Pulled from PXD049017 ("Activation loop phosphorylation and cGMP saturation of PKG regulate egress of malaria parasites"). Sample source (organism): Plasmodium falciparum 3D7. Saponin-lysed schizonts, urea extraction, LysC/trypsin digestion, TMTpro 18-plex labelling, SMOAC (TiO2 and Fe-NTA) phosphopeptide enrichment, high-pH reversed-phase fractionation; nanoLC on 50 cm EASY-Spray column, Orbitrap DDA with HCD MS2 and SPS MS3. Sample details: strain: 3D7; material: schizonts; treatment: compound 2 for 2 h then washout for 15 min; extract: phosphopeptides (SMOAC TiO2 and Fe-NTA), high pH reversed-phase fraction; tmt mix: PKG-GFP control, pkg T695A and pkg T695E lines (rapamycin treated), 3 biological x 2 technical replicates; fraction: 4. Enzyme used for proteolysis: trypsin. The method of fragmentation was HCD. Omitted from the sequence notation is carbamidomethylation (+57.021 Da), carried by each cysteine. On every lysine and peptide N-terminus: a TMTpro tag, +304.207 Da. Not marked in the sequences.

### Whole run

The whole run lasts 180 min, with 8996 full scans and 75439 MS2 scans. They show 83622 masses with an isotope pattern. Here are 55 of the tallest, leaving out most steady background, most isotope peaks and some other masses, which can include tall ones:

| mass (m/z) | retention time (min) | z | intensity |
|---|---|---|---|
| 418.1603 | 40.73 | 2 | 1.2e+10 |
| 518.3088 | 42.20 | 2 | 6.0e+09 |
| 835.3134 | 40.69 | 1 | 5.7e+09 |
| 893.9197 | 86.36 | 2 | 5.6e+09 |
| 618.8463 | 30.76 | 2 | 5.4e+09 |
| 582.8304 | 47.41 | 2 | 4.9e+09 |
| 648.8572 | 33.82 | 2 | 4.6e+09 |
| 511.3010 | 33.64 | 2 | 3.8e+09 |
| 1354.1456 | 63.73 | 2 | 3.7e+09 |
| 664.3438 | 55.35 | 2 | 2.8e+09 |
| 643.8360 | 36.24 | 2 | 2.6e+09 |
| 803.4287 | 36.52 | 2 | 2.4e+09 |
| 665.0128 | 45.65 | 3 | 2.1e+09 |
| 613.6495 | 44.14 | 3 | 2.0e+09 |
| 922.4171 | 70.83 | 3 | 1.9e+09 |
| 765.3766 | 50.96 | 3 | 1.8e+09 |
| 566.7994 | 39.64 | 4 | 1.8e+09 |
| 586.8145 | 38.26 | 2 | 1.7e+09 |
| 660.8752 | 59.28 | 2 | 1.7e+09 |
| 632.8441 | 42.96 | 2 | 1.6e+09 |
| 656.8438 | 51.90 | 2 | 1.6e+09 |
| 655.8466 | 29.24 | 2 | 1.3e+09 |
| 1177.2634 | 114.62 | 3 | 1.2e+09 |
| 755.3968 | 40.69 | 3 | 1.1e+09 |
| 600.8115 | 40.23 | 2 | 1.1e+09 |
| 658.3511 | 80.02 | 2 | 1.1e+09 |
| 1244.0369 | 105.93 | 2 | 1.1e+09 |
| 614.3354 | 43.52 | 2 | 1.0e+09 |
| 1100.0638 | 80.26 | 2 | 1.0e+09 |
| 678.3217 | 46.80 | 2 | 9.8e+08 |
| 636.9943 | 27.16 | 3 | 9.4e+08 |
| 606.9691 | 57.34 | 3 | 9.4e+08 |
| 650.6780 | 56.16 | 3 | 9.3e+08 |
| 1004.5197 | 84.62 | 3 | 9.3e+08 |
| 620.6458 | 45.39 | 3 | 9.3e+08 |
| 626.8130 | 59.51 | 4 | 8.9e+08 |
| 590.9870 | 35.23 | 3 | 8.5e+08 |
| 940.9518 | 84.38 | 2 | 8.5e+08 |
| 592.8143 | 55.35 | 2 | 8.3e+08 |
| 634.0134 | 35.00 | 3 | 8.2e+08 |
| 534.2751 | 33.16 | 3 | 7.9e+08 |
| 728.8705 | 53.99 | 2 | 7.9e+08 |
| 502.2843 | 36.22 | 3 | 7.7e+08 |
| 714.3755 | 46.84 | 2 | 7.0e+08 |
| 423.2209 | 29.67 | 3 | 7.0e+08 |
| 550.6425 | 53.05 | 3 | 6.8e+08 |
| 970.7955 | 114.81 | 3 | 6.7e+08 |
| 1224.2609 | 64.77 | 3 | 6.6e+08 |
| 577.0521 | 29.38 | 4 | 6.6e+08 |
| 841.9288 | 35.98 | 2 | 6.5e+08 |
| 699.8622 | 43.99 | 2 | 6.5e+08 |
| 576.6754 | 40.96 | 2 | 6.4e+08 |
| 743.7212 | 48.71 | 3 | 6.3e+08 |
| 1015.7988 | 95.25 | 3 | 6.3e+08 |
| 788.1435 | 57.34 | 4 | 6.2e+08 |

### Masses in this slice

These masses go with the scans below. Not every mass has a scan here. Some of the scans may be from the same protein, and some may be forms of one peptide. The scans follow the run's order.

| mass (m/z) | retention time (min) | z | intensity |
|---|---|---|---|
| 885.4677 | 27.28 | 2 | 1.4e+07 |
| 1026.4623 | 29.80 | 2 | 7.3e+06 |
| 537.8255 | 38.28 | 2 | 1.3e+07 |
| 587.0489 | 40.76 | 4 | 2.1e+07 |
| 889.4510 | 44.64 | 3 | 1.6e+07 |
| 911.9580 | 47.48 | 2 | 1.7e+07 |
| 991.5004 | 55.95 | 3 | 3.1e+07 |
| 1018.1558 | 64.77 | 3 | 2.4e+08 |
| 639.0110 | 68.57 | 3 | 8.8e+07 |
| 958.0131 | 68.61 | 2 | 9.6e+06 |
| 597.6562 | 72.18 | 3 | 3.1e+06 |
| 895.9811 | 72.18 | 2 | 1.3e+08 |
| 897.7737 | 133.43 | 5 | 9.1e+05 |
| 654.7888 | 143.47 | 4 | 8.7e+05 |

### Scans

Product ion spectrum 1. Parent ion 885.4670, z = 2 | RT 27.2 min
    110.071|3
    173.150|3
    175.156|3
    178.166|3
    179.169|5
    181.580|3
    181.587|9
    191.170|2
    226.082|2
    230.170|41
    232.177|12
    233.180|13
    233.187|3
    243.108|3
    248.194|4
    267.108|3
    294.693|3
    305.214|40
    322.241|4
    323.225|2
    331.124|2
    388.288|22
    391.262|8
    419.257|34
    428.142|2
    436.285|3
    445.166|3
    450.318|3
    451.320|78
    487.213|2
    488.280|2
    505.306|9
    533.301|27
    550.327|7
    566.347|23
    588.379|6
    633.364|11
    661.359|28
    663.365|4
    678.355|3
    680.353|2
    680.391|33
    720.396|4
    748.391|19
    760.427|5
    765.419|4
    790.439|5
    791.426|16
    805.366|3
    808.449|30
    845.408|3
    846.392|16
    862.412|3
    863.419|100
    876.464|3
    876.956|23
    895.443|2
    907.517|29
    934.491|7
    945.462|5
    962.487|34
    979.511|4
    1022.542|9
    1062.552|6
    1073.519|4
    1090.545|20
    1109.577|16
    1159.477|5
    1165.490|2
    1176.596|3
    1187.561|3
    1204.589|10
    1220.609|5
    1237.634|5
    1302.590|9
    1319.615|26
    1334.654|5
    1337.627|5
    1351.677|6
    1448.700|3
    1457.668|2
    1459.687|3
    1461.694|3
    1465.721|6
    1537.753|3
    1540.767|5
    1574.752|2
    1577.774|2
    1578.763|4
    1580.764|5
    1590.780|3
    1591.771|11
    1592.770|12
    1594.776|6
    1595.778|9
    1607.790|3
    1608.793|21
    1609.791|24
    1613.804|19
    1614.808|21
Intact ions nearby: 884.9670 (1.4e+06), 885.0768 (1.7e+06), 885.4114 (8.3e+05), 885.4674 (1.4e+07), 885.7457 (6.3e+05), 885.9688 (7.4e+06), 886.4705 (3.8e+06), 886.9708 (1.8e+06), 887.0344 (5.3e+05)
What it could be:
  NNQSDVQNDK, 99%
Peaks accounted for: 451.320 -> y(1), 566.347 -> y(2), 680.391 -> y(3), 808.449 -> y(4), 907.517 -> y(5), 1022.542 -> y(6), 1109.577 -> y(7), 1237.634 -> y(8), 1351.677 -> y(9), 419.257 -> b(1), 533.301 -> b(2), 661.359 -> b(3), 748.391 -> b(4), 863.419 -> b(5), 962.487 -> b(6), 1090.545 -> b(7), 1204.589 -> b(8), 1319.615 -> b(9), 663.365 -> y(3)-NH3, 790.439 -> y(4)-H2O, 791.426 -> y(4)-NH3, 1220.609 -> y(8)-NH3, 1334.654 -> y(9)-NH3, 845.408 -> b(5)-H2O, 846.392 -> b(5)-NH3, 945.462 -> b(6)-NH3, 1073.519 -> b(7)-NH3, 1187.561 -> b(8)-NH3, 1302.590 -> b(9)-NH3, 391.262 -> a(1), 505.306 -> a(2), 633.364 -> a(3), 720.396 -> a(4), 934.491 -> a(6), 1062.552 -> a(7), 1176.596 -> a(8), 876.464 -> precursor-H2O 2+, 876.956 -> precursor-NH3 2+, 243.108 -> int(NQ), 331.124 -> int(QSD), 445.166 -> int(NQSD), 305.214 -> tag ion

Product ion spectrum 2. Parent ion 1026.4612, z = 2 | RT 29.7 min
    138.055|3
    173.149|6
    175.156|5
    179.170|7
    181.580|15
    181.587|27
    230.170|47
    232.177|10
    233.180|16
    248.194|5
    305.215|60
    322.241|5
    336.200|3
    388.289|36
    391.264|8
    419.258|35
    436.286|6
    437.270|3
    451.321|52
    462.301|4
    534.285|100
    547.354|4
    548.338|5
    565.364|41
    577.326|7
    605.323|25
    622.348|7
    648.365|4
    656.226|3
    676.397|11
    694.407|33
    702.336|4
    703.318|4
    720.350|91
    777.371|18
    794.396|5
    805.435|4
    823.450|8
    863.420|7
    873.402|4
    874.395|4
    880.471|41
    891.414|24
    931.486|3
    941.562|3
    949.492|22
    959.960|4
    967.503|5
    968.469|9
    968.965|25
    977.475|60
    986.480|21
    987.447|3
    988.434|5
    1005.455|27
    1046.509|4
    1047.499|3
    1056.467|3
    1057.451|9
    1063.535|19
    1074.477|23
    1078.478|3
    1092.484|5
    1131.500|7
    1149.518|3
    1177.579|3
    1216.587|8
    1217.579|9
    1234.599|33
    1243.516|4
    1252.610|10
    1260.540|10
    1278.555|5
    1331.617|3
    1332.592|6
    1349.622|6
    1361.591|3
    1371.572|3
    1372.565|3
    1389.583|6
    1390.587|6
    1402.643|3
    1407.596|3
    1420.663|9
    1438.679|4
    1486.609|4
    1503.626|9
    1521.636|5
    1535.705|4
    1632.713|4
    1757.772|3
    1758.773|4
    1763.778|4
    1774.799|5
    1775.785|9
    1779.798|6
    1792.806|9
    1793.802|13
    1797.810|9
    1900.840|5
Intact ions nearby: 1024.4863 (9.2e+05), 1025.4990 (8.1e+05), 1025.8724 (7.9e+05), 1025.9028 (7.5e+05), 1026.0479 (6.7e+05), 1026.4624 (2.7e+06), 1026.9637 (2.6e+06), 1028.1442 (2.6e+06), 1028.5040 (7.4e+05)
What it could be:
  NDADGNNS(+79.97)GEENK, 99%
Peaks accounted for: 451.321 -> y(1), 565.364 -> y(2), 694.407 -> y(3), 823.450 -> y(4), 880.471 -> y(5), 419.258 -> b(1), 534.285 -> b(2), 605.323 -> b(3), 720.350 -> b(4), 777.371 -> b(5), 891.414 -> b(6), 1005.455 -> b(7), 547.354 -> y(2)-H2O, 548.338 -> y(2)-NH3, 676.397 -> y(3)-H2O, 805.435 -> y(4)-H2O, 949.492 -> y(6)-H3PO4, 1063.535 -> y(7)-H3PO4, 1177.579 -> y(8)-H3PO4, 1234.599 -> y(9)-H3PO4, 1349.622 -> y(10)-H3PO4, 1420.663 -> y(11)-H3PO4, 1535.705 -> y(12)-H3PO4, 702.336 -> b(4)-H2O, 703.318 -> b(4)-NH3, 873.402 -> b(6)-H2O, 874.395 -> b(6)-NH3, 987.447 -> b(7)-H2O, 988.434 -> b(7)-NH3, 1074.477 -> b(8)-H3PO4, 1131.500 -> b(9)-H3PO4, 1260.540 -> b(10)-H3PO4, 1389.583 -> b(11)-H3PO4, 1503.626 -> b(12)-H3PO4, 391.264 -> a(1), 577.326 -> a(3), 863.420 -> a(6), 977.475 -> precursor-H3PO4 2+, 305.215 -> tag ion, 1390.587 -> b(11)-H3PO4 isotope

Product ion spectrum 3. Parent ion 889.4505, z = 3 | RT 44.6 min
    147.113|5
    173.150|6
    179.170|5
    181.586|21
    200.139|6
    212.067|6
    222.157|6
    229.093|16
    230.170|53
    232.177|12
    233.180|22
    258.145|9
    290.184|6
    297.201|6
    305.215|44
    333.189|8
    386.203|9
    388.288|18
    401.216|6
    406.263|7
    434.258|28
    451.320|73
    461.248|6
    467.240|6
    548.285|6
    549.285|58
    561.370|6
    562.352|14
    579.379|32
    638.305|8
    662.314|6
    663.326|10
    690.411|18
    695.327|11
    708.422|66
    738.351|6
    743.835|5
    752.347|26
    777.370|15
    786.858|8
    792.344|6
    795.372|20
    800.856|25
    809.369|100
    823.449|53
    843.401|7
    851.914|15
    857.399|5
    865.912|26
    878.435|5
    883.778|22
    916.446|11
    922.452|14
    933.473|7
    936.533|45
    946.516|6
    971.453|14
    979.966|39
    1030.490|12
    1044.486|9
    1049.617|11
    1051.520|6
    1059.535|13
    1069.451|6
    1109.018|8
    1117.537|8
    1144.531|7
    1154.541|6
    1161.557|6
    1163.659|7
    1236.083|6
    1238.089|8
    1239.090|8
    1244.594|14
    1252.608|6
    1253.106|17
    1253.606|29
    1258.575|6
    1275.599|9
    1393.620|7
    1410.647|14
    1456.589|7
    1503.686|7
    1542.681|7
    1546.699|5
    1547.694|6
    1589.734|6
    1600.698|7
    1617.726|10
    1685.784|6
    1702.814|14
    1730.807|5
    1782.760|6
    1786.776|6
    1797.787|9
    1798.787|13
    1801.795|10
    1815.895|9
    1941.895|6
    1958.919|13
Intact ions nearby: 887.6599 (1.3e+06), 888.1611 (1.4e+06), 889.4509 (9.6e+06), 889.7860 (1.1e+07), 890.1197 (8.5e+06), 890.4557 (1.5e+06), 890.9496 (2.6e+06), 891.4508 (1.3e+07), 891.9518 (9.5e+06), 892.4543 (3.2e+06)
What it could be:
  EDNNRNNNNNNILDEQK, 99%
Peaks accounted for: 451.320 -> y(1), 579.379 -> y(2), 708.422 -> y(3), 823.449 -> y(4), 936.533 -> y(5), 1049.617 -> y(6), 1163.659 -> y(7), 1059.535 -> y(15) 2+, 434.258 -> b(1), 549.285 -> b(2), 663.326 -> b(3), 777.370 -> b(4), 933.473 -> b(5), 467.240 -> b(5) 2+, 1161.557 -> b(7), 1275.599 -> b(8), 638.305 -> b(8) 2+, 695.327 -> b(9) 2+, 1503.686 -> b(10), 752.347 -> b(10) 2+, 1617.726 -> b(11), 809.369 -> b(11) 2+, 1730.807 -> b(12), 865.912 -> b(12) 2+, 922.452 -> b(13) 2+, 1958.919 -> b(14), 979.966 -> b(14) 2+, 1044.486 -> b(15) 2+, 561.370 -> y(2)-H2O, 562.352 -> y(2)-NH3, 690.411 -> y(3)-H2O, 916.446 -> b(5)-NH3, 1030.490 -> b(6)-NH3, 1144.531 -> b(7)-NH3, 1258.575 -> b(8)-NH3, 743.835 -> b(10)-NH3 2+, 1600.698 -> b(11)-NH3, 800.856 -> b(11)-NH3 2+, 857.399 -> b(12)-NH3 2+, 1941.895 -> b(14)-NH3, 971.453 -> b(14)-NH3 2+, 406.263 -> a(1), 1589.734 -> a(11), 1702.814 -> a(12), 883.778 -> precursor-NH3 3+, 229.093 -> int(NN), 305.215 -> tag ion

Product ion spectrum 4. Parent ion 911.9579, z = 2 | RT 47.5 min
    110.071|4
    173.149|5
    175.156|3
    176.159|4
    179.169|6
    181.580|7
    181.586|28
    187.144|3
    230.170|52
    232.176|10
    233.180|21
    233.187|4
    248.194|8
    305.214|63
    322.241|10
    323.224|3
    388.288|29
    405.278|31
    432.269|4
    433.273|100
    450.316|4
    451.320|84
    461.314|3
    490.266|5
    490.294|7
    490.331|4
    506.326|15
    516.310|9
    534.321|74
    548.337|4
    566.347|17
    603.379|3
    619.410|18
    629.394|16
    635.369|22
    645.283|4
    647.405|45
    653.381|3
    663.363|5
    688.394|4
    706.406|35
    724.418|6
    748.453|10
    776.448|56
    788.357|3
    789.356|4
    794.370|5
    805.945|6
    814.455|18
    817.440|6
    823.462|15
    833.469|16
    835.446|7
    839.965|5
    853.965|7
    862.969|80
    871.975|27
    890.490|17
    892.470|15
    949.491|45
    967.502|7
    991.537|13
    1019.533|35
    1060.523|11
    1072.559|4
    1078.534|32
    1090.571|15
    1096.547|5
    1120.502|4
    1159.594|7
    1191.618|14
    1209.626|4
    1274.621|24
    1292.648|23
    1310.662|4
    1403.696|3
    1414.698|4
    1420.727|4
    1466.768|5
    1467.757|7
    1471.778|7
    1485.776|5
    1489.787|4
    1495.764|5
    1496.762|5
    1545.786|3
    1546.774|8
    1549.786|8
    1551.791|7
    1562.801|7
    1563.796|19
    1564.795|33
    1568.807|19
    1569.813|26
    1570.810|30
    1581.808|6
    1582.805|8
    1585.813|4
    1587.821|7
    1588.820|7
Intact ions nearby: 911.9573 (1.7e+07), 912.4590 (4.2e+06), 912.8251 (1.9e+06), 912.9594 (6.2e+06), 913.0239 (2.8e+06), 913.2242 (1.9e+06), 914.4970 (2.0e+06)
What it could be:
  QTIEGGEAS(+79.97)DK, 99%
Peaks accounted for: 451.320 -> y(1), 566.347 -> y(2), 433.273 -> b(1), 534.321 -> b(2), 647.405 -> b(3), 776.448 -> b(4), 833.469 -> b(5), 890.490 -> b(6), 1019.533 -> b(7), 1090.571 -> b(8), 548.337 -> y(2)-H2O, 635.369 -> y(3)-H3PO4, 706.406 -> y(4)-H3PO4, 835.446 -> y(5)-H3PO4, 892.470 -> y(6)-H3PO4, 949.491 -> y(7)-H3PO4, 1078.534 -> y(8)-H3PO4, 1191.618 -> y(9)-H3PO4, 516.310 -> b(2)-H2O, 629.394 -> b(3)-H2O, 1072.559 -> b(8)-H2O, 1159.594 -> b(9)-H3PO4, 1274.621 -> b(10)-H3PO4, 405.278 -> a(1), 506.326 -> a(2), 619.410 -> a(3), 748.453 -> a(4), 991.537 -> a(7), 862.969 -> precursor-H3PO4 2+, 305.214 -> tag ion

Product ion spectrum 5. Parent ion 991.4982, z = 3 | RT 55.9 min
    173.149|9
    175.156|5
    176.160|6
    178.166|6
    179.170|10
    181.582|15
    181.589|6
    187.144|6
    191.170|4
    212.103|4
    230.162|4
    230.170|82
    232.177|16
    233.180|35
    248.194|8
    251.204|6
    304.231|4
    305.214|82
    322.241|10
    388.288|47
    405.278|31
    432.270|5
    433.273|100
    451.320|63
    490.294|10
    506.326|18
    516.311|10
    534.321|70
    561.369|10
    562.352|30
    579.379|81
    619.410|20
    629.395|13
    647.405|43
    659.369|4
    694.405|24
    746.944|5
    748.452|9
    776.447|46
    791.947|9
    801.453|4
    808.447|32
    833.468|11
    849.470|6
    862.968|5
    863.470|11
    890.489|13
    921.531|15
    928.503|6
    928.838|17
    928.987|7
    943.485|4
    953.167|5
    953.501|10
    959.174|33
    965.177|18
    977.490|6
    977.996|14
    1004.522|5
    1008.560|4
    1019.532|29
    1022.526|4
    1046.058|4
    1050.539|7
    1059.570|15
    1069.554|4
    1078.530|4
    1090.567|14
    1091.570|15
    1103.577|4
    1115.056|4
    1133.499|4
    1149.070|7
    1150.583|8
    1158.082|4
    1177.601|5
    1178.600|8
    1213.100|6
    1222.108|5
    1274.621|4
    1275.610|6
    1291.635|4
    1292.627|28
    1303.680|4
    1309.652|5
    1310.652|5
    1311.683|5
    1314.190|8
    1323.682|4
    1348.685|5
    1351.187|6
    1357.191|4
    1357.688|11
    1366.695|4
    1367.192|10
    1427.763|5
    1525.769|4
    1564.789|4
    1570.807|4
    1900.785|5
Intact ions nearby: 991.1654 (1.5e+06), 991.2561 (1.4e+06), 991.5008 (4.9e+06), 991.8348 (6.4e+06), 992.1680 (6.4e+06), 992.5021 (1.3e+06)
Compared with scan 4, the neutral mass is about 1149.57 Da heavier. Shared peaks include scan 4's b(2), b(3), b(4), b(5), b(6), b(7), b(8) and y(1).
What it could be:
  QTIEGGEASDKCS(+79.97)INDQK, 99%
Peaks accounted for: 451.320 -> y(1), 579.379 -> y(2), 694.405 -> y(3), 808.447 -> y(4), 921.531 -> y(5), 977.490 -> y(11) 2+, 433.273 -> b(1), 534.321 -> b(2), 647.405 -> b(3), 776.447 -> b(4), 833.468 -> b(5), 890.489 -> b(6), 1019.532 -> b(7), 1090.567 -> b(8), 1177.601 -> b(9), 1292.627 -> b(10), 862.968 -> b(11) 2+, 561.369 -> y(2)-H2O, 562.352 -> y(2)-NH3, 1150.583 -> y(7)-H3PO4, 791.947 -> y(8)-H3PO4 2+, 928.503 -> y(11)-H3PO4 2+, 516.311 -> b(2)-H2O, 629.395 -> b(3)-H2O, 1274.621 -> b(10)-H2O, 1275.610 -> b(10)-NH3, 405.278 -> a(1), 506.326 -> a(2), 619.410 -> a(3), 748.452 -> a(4), 305.214 -> tag ion, 977.996 -> y(11) 2+ isotope, 1091.570 -> b(8) isotope

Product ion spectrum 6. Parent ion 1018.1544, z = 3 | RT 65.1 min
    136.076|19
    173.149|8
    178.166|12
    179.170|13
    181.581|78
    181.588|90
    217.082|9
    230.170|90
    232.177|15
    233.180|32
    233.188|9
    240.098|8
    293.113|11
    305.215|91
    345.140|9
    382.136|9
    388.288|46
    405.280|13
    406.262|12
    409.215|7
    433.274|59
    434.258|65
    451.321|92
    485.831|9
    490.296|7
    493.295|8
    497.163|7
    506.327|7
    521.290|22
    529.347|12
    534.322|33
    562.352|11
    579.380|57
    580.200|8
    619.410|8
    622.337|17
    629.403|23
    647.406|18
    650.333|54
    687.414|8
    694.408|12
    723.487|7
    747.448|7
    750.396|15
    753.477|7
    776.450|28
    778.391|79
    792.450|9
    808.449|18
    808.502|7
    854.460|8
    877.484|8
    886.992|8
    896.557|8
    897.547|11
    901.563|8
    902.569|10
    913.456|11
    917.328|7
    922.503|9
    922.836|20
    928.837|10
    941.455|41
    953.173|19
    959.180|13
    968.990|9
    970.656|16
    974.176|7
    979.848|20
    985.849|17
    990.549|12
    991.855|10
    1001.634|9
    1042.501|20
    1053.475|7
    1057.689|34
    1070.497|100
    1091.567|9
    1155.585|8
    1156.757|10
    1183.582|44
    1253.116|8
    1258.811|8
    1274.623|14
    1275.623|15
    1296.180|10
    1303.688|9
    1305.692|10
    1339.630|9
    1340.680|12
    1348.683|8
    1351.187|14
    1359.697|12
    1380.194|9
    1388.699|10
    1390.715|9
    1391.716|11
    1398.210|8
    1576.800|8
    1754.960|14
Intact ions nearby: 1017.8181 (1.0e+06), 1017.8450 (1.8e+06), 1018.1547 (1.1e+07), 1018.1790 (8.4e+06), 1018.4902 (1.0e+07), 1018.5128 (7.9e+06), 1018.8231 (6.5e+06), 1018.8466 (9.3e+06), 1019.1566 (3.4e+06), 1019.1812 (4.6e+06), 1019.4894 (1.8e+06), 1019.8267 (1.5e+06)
Relative to scan 5, this peptide measures about 79.97 Da heavier. The peaks in common include scan 5's b(1), b(2), b(3), b(4), y(1), y(2), y(3) and y(4).
What it could be:
  QTIEGGEAS(+79.97)DKCS(+79.97)INDQK, 99%
Peaks accounted for: 451.321 -> y(1), 579.380 -> y(2), 694.408 -> y(3), 808.449 -> y(4), 433.274 -> b(1), 534.322 -> b(2), 647.406 -> b(3), 776.450 -> b(4), 562.352 -> y(2)-NH3, 990.549 -> y(6)-H3PO4, 1274.623 -> b(10)-H3PO4, 405.280 -> a(1), 506.327 -> a(2), 619.410 -> a(3), 305.215 -> tag ion, 1275.623 -> b(10)-H3PO4 isotope

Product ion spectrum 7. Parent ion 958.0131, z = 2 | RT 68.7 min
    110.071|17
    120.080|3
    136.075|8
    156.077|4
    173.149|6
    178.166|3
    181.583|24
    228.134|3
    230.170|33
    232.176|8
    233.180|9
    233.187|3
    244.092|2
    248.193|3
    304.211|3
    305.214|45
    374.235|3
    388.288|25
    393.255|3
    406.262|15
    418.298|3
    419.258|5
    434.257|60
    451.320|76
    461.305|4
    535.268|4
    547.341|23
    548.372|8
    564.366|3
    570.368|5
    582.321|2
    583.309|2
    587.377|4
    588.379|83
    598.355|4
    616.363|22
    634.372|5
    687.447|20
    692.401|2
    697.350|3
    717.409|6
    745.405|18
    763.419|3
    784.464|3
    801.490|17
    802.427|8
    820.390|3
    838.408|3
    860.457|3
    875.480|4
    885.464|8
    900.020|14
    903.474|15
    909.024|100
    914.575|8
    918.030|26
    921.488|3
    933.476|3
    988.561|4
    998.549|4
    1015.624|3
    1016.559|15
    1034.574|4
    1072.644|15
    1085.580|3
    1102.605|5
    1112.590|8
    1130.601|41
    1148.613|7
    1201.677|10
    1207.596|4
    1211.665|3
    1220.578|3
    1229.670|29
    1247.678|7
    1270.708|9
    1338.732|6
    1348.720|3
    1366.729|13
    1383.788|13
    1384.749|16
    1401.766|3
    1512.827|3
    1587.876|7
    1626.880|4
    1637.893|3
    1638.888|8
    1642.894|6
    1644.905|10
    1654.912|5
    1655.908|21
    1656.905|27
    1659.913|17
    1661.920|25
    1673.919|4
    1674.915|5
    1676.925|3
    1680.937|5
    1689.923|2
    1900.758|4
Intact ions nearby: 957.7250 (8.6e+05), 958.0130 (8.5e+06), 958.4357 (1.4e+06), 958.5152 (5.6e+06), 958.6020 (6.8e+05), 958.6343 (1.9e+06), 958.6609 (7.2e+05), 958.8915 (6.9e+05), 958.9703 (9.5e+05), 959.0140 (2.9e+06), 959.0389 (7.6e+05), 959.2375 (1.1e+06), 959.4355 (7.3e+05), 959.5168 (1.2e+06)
What it could be:
  ELS(+79.97)EGTLNVHK, 99%
Peaks accounted for: 451.320 -> y(1), 588.379 -> y(2), 687.447 -> y(3), 801.490 -> y(4), 914.575 -> y(5), 1015.624 -> y(6), 1072.644 -> y(7), 1201.677 -> y(8), 434.257 -> b(1), 547.341 -> b(2), 570.368 -> y(2)-H2O, 784.464 -> y(4)-NH3, 1270.708 -> y(9)-H3PO4, 1383.788 -> y(10)-H3PO4, 692.401 -> y(10)-H3PO4 2+, 616.363 -> b(3)-H3PO4, 745.405 -> b(4)-H3PO4, 802.427 -> b(5)-H3PO4, 903.474 -> b(6)-H3PO4, 1016.559 -> b(7)-H3PO4, 1130.601 -> b(8)-H3PO4, 1229.670 -> b(9)-H3PO4, 1366.729 -> b(10)-H3PO4, 406.262 -> a(1), 909.024 -> precursor-H3PO4 2+, 228.134 -> int(LN), 110.071 -> Imm-H, 305.214 -> tag ion

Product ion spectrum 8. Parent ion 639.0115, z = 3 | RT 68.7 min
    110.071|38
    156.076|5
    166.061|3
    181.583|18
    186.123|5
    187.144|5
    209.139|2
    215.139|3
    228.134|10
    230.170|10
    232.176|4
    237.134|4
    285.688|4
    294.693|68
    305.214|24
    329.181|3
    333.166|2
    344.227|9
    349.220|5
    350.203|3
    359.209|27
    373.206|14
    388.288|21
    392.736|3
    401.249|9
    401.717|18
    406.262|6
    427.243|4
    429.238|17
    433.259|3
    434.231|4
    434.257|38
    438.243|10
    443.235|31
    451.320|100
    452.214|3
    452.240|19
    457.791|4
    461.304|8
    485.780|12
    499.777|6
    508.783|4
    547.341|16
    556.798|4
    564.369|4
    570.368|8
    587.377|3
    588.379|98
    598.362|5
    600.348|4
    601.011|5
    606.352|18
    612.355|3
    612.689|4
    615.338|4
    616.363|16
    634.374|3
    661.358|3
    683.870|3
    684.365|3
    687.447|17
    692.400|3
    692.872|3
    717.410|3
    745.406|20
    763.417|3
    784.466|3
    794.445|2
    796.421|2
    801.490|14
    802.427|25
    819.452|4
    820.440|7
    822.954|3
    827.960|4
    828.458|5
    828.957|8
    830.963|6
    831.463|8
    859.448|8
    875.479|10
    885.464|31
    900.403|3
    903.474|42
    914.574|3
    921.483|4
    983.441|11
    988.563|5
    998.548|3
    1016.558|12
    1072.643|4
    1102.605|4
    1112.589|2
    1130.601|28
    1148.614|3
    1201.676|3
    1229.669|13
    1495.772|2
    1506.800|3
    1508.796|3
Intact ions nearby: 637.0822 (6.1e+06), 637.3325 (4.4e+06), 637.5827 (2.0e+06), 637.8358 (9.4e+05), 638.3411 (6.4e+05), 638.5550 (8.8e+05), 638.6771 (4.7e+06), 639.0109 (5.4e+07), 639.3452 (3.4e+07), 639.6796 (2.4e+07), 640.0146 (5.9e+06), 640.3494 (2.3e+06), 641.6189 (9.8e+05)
Same neutral mass as scan 7, in a different charge state and at about the same time. The peaks in common include that scan's b(2), y(1), y(2), y(3), y(4), y(5), y(7) and y(8).
What it could be:
  ELS(+79.97)EGTLNVHK, 98%
Peaks accounted for: 451.320 -> y(1), 588.379 -> y(2), 294.693 -> y(2) 2+, 687.447 -> y(3), 344.227 -> y(3) 2+, 801.490 -> y(4), 401.249 -> y(4) 2+, 914.574 -> y(5), 457.791 -> y(5) 2+, 1072.643 -> y(7), 1201.676 -> y(8), 434.257 -> b(1), 547.341 -> b(2), 900.403 -> b(5), 570.368 -> y(2)-H2O, 784.466 -> y(4)-NH3, 392.736 -> y(4)-NH3 2+, 692.400 -> y(10)-H3PO4 2+, 616.363 -> b(3)-H3PO4, 745.406 -> b(4)-H3PO4, 802.427 -> b(5)-H3PO4, 903.474 -> b(6)-H3PO4, 983.441 -> b(6)-H2O, 1016.558 -> b(7)-H3PO4, 1130.601 -> b(8)-H3PO4, 1229.669 -> b(9)-H3PO4, 683.870 -> b(10)-H3PO4 2+, 406.262 -> a(1), 606.352 -> precursor-H3PO4 3+, 187.144 -> int(TL-CO), 209.139 -> int(VH-CO), 215.139 -> int(TL), 228.134 -> int(LN), 237.134 -> int(VH), 329.181 -> int(TLN), 110.071 -> Imm-H, 305.214 -> tag ion, 684.365 -> b(10)-H3PO4 2+ isotope

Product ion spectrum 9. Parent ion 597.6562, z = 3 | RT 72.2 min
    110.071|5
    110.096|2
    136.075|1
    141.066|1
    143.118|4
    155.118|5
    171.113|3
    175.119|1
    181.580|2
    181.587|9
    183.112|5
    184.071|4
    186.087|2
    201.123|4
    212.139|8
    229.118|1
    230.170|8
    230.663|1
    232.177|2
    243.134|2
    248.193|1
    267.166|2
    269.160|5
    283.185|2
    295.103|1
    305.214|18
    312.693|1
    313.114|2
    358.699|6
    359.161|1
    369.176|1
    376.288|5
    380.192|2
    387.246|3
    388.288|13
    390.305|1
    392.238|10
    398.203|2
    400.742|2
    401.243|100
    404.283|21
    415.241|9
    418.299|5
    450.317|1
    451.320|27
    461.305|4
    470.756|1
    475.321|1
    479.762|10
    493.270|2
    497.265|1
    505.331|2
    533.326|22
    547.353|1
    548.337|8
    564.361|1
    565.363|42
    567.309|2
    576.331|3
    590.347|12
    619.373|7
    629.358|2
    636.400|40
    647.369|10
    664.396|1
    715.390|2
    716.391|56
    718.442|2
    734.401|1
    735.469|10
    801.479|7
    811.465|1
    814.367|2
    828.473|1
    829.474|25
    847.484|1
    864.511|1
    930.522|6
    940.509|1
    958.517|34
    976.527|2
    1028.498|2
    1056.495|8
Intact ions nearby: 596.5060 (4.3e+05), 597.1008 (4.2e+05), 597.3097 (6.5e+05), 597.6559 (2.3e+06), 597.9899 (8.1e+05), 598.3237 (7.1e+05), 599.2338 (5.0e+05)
What it could be:
  VEGGS(+79.97)LEVANK, 99%
Peaks accounted for: 451.320 -> y(1), 565.363 -> y(2), 283.185 -> y(2) 2+, 636.400 -> y(3), 735.469 -> y(4), 864.511 -> y(5), 404.283 -> b(1), 533.326 -> b(2), 590.347 -> b(3), 647.369 -> b(4), 814.367 -> b(5), 1056.495 -> b(7), 547.353 -> y(2)-H2O, 548.337 -> y(2)-NH3, 619.373 -> y(3)-NH3, 718.442 -> y(4)-NH3, 847.484 -> y(5)-NH3, 629.358 -> b(4)-H2O, 716.391 -> b(5)-H3PO4, 829.474 -> b(6)-H3PO4, 958.517 -> b(7)-H3PO4, 376.288 -> a(1), 505.331 -> a(2), 1028.498 -> a(7), 143.118 -> int(VA-CO), 171.113 -> int(VA), 186.087 -> int(AN), 201.123 -> int(EV-CO), 229.118 -> int(EV), 243.134 -> int(LE), 305.214 -> tag ion

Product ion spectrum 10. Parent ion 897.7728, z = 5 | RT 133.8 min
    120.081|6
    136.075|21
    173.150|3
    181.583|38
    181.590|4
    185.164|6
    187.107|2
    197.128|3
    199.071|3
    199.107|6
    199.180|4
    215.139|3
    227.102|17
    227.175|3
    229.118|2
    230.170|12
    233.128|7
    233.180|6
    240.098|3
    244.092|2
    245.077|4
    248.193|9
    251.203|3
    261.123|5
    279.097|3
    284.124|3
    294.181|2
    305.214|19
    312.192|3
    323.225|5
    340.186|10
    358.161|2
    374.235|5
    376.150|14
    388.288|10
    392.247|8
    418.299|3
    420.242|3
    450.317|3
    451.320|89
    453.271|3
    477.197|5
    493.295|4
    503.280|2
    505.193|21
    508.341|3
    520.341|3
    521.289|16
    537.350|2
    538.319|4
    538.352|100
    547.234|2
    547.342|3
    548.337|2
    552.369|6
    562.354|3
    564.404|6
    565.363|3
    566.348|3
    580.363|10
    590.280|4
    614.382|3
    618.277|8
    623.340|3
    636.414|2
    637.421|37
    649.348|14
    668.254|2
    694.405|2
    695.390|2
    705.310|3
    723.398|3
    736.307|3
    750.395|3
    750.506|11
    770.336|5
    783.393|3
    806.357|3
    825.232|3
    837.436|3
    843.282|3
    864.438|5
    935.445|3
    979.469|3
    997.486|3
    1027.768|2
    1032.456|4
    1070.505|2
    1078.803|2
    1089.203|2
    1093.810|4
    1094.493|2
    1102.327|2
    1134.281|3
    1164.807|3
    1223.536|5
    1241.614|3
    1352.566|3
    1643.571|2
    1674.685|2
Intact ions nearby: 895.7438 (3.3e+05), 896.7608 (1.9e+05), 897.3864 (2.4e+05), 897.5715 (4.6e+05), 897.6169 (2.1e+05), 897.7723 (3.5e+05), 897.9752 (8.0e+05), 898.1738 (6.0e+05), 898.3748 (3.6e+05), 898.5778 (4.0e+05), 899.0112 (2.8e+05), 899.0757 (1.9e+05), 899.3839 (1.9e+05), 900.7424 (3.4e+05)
What it could be: unidentified

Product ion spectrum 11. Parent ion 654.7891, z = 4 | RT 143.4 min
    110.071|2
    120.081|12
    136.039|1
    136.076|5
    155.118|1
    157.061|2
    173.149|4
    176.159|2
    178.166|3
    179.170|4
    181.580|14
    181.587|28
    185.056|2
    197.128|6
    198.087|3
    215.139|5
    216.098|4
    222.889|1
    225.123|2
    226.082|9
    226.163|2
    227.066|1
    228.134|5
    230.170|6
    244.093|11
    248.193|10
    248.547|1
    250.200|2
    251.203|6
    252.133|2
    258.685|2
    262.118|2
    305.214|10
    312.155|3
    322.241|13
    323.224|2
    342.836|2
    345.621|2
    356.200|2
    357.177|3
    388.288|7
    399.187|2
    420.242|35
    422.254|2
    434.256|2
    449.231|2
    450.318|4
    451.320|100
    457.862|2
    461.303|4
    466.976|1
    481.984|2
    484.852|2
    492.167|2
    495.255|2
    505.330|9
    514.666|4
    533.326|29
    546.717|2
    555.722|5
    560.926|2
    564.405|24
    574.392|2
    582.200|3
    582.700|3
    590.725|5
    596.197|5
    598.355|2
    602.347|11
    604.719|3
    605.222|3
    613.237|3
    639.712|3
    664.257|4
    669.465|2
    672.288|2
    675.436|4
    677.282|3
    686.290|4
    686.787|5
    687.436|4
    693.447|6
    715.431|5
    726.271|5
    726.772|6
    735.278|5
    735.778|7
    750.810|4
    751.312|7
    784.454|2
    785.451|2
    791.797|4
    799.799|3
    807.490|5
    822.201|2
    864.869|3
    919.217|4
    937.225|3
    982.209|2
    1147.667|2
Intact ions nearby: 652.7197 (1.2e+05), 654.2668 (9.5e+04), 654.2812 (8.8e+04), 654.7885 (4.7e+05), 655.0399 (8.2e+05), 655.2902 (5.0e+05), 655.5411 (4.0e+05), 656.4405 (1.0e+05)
What it could be: no confident match

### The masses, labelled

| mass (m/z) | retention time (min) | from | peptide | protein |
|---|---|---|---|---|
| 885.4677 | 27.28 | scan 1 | NNQSDVQNDK | histone acetyltransferase (C0H4A7) |
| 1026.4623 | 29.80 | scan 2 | NDADGNNS(+79.97)GEENK | histone acetyltransferase (C0H4A7) |
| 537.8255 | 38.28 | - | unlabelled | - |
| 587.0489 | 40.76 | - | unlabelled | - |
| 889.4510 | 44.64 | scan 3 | EDNNRNNNNNNILDEQK | histone acetyltransferase (C0H4A7) |
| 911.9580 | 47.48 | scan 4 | QTIEGGEAS(+79.97)DK | histone acetyltransferase (C0H4A7) |
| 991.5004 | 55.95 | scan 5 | QTIEGGEASDKCS(+79.97)INDQK | histone acetyltransferase (C0H4A7) |
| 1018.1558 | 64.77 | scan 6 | QTIEGGEAS(+79.97)DKCS(+79.97)INDQK | histone acetyltransferase (C0H4A7) |
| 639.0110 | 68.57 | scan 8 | ELS(+79.97)EGTLNVHK | histone acetyltransferase (C0H4A7) |
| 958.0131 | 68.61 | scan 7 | ELS(+79.97)EGTLNVHK | histone acetyltransferase (C0H4A7) |
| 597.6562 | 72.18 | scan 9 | VEGGS(+79.97)LEVANK | histone acetyltransferase (C0H4A7) |
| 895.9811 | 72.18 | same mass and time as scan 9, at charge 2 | VEGGS(+79.97)LEVANK | histone acetyltransferase (C0H4A7) |
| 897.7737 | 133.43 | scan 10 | unlabelled | - |
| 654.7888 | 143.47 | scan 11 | unlabelled | - |

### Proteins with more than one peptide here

- Scans 1, 2, 3, 4, 5, 6, 7, 8 and 9: 7 peptides of histone acetyltransferase (PF3D7_0416400, C0H4A7). These scans cover residues 477-489, 547-564, 710-720, 757-777 and 958-974 of its 1259 residues.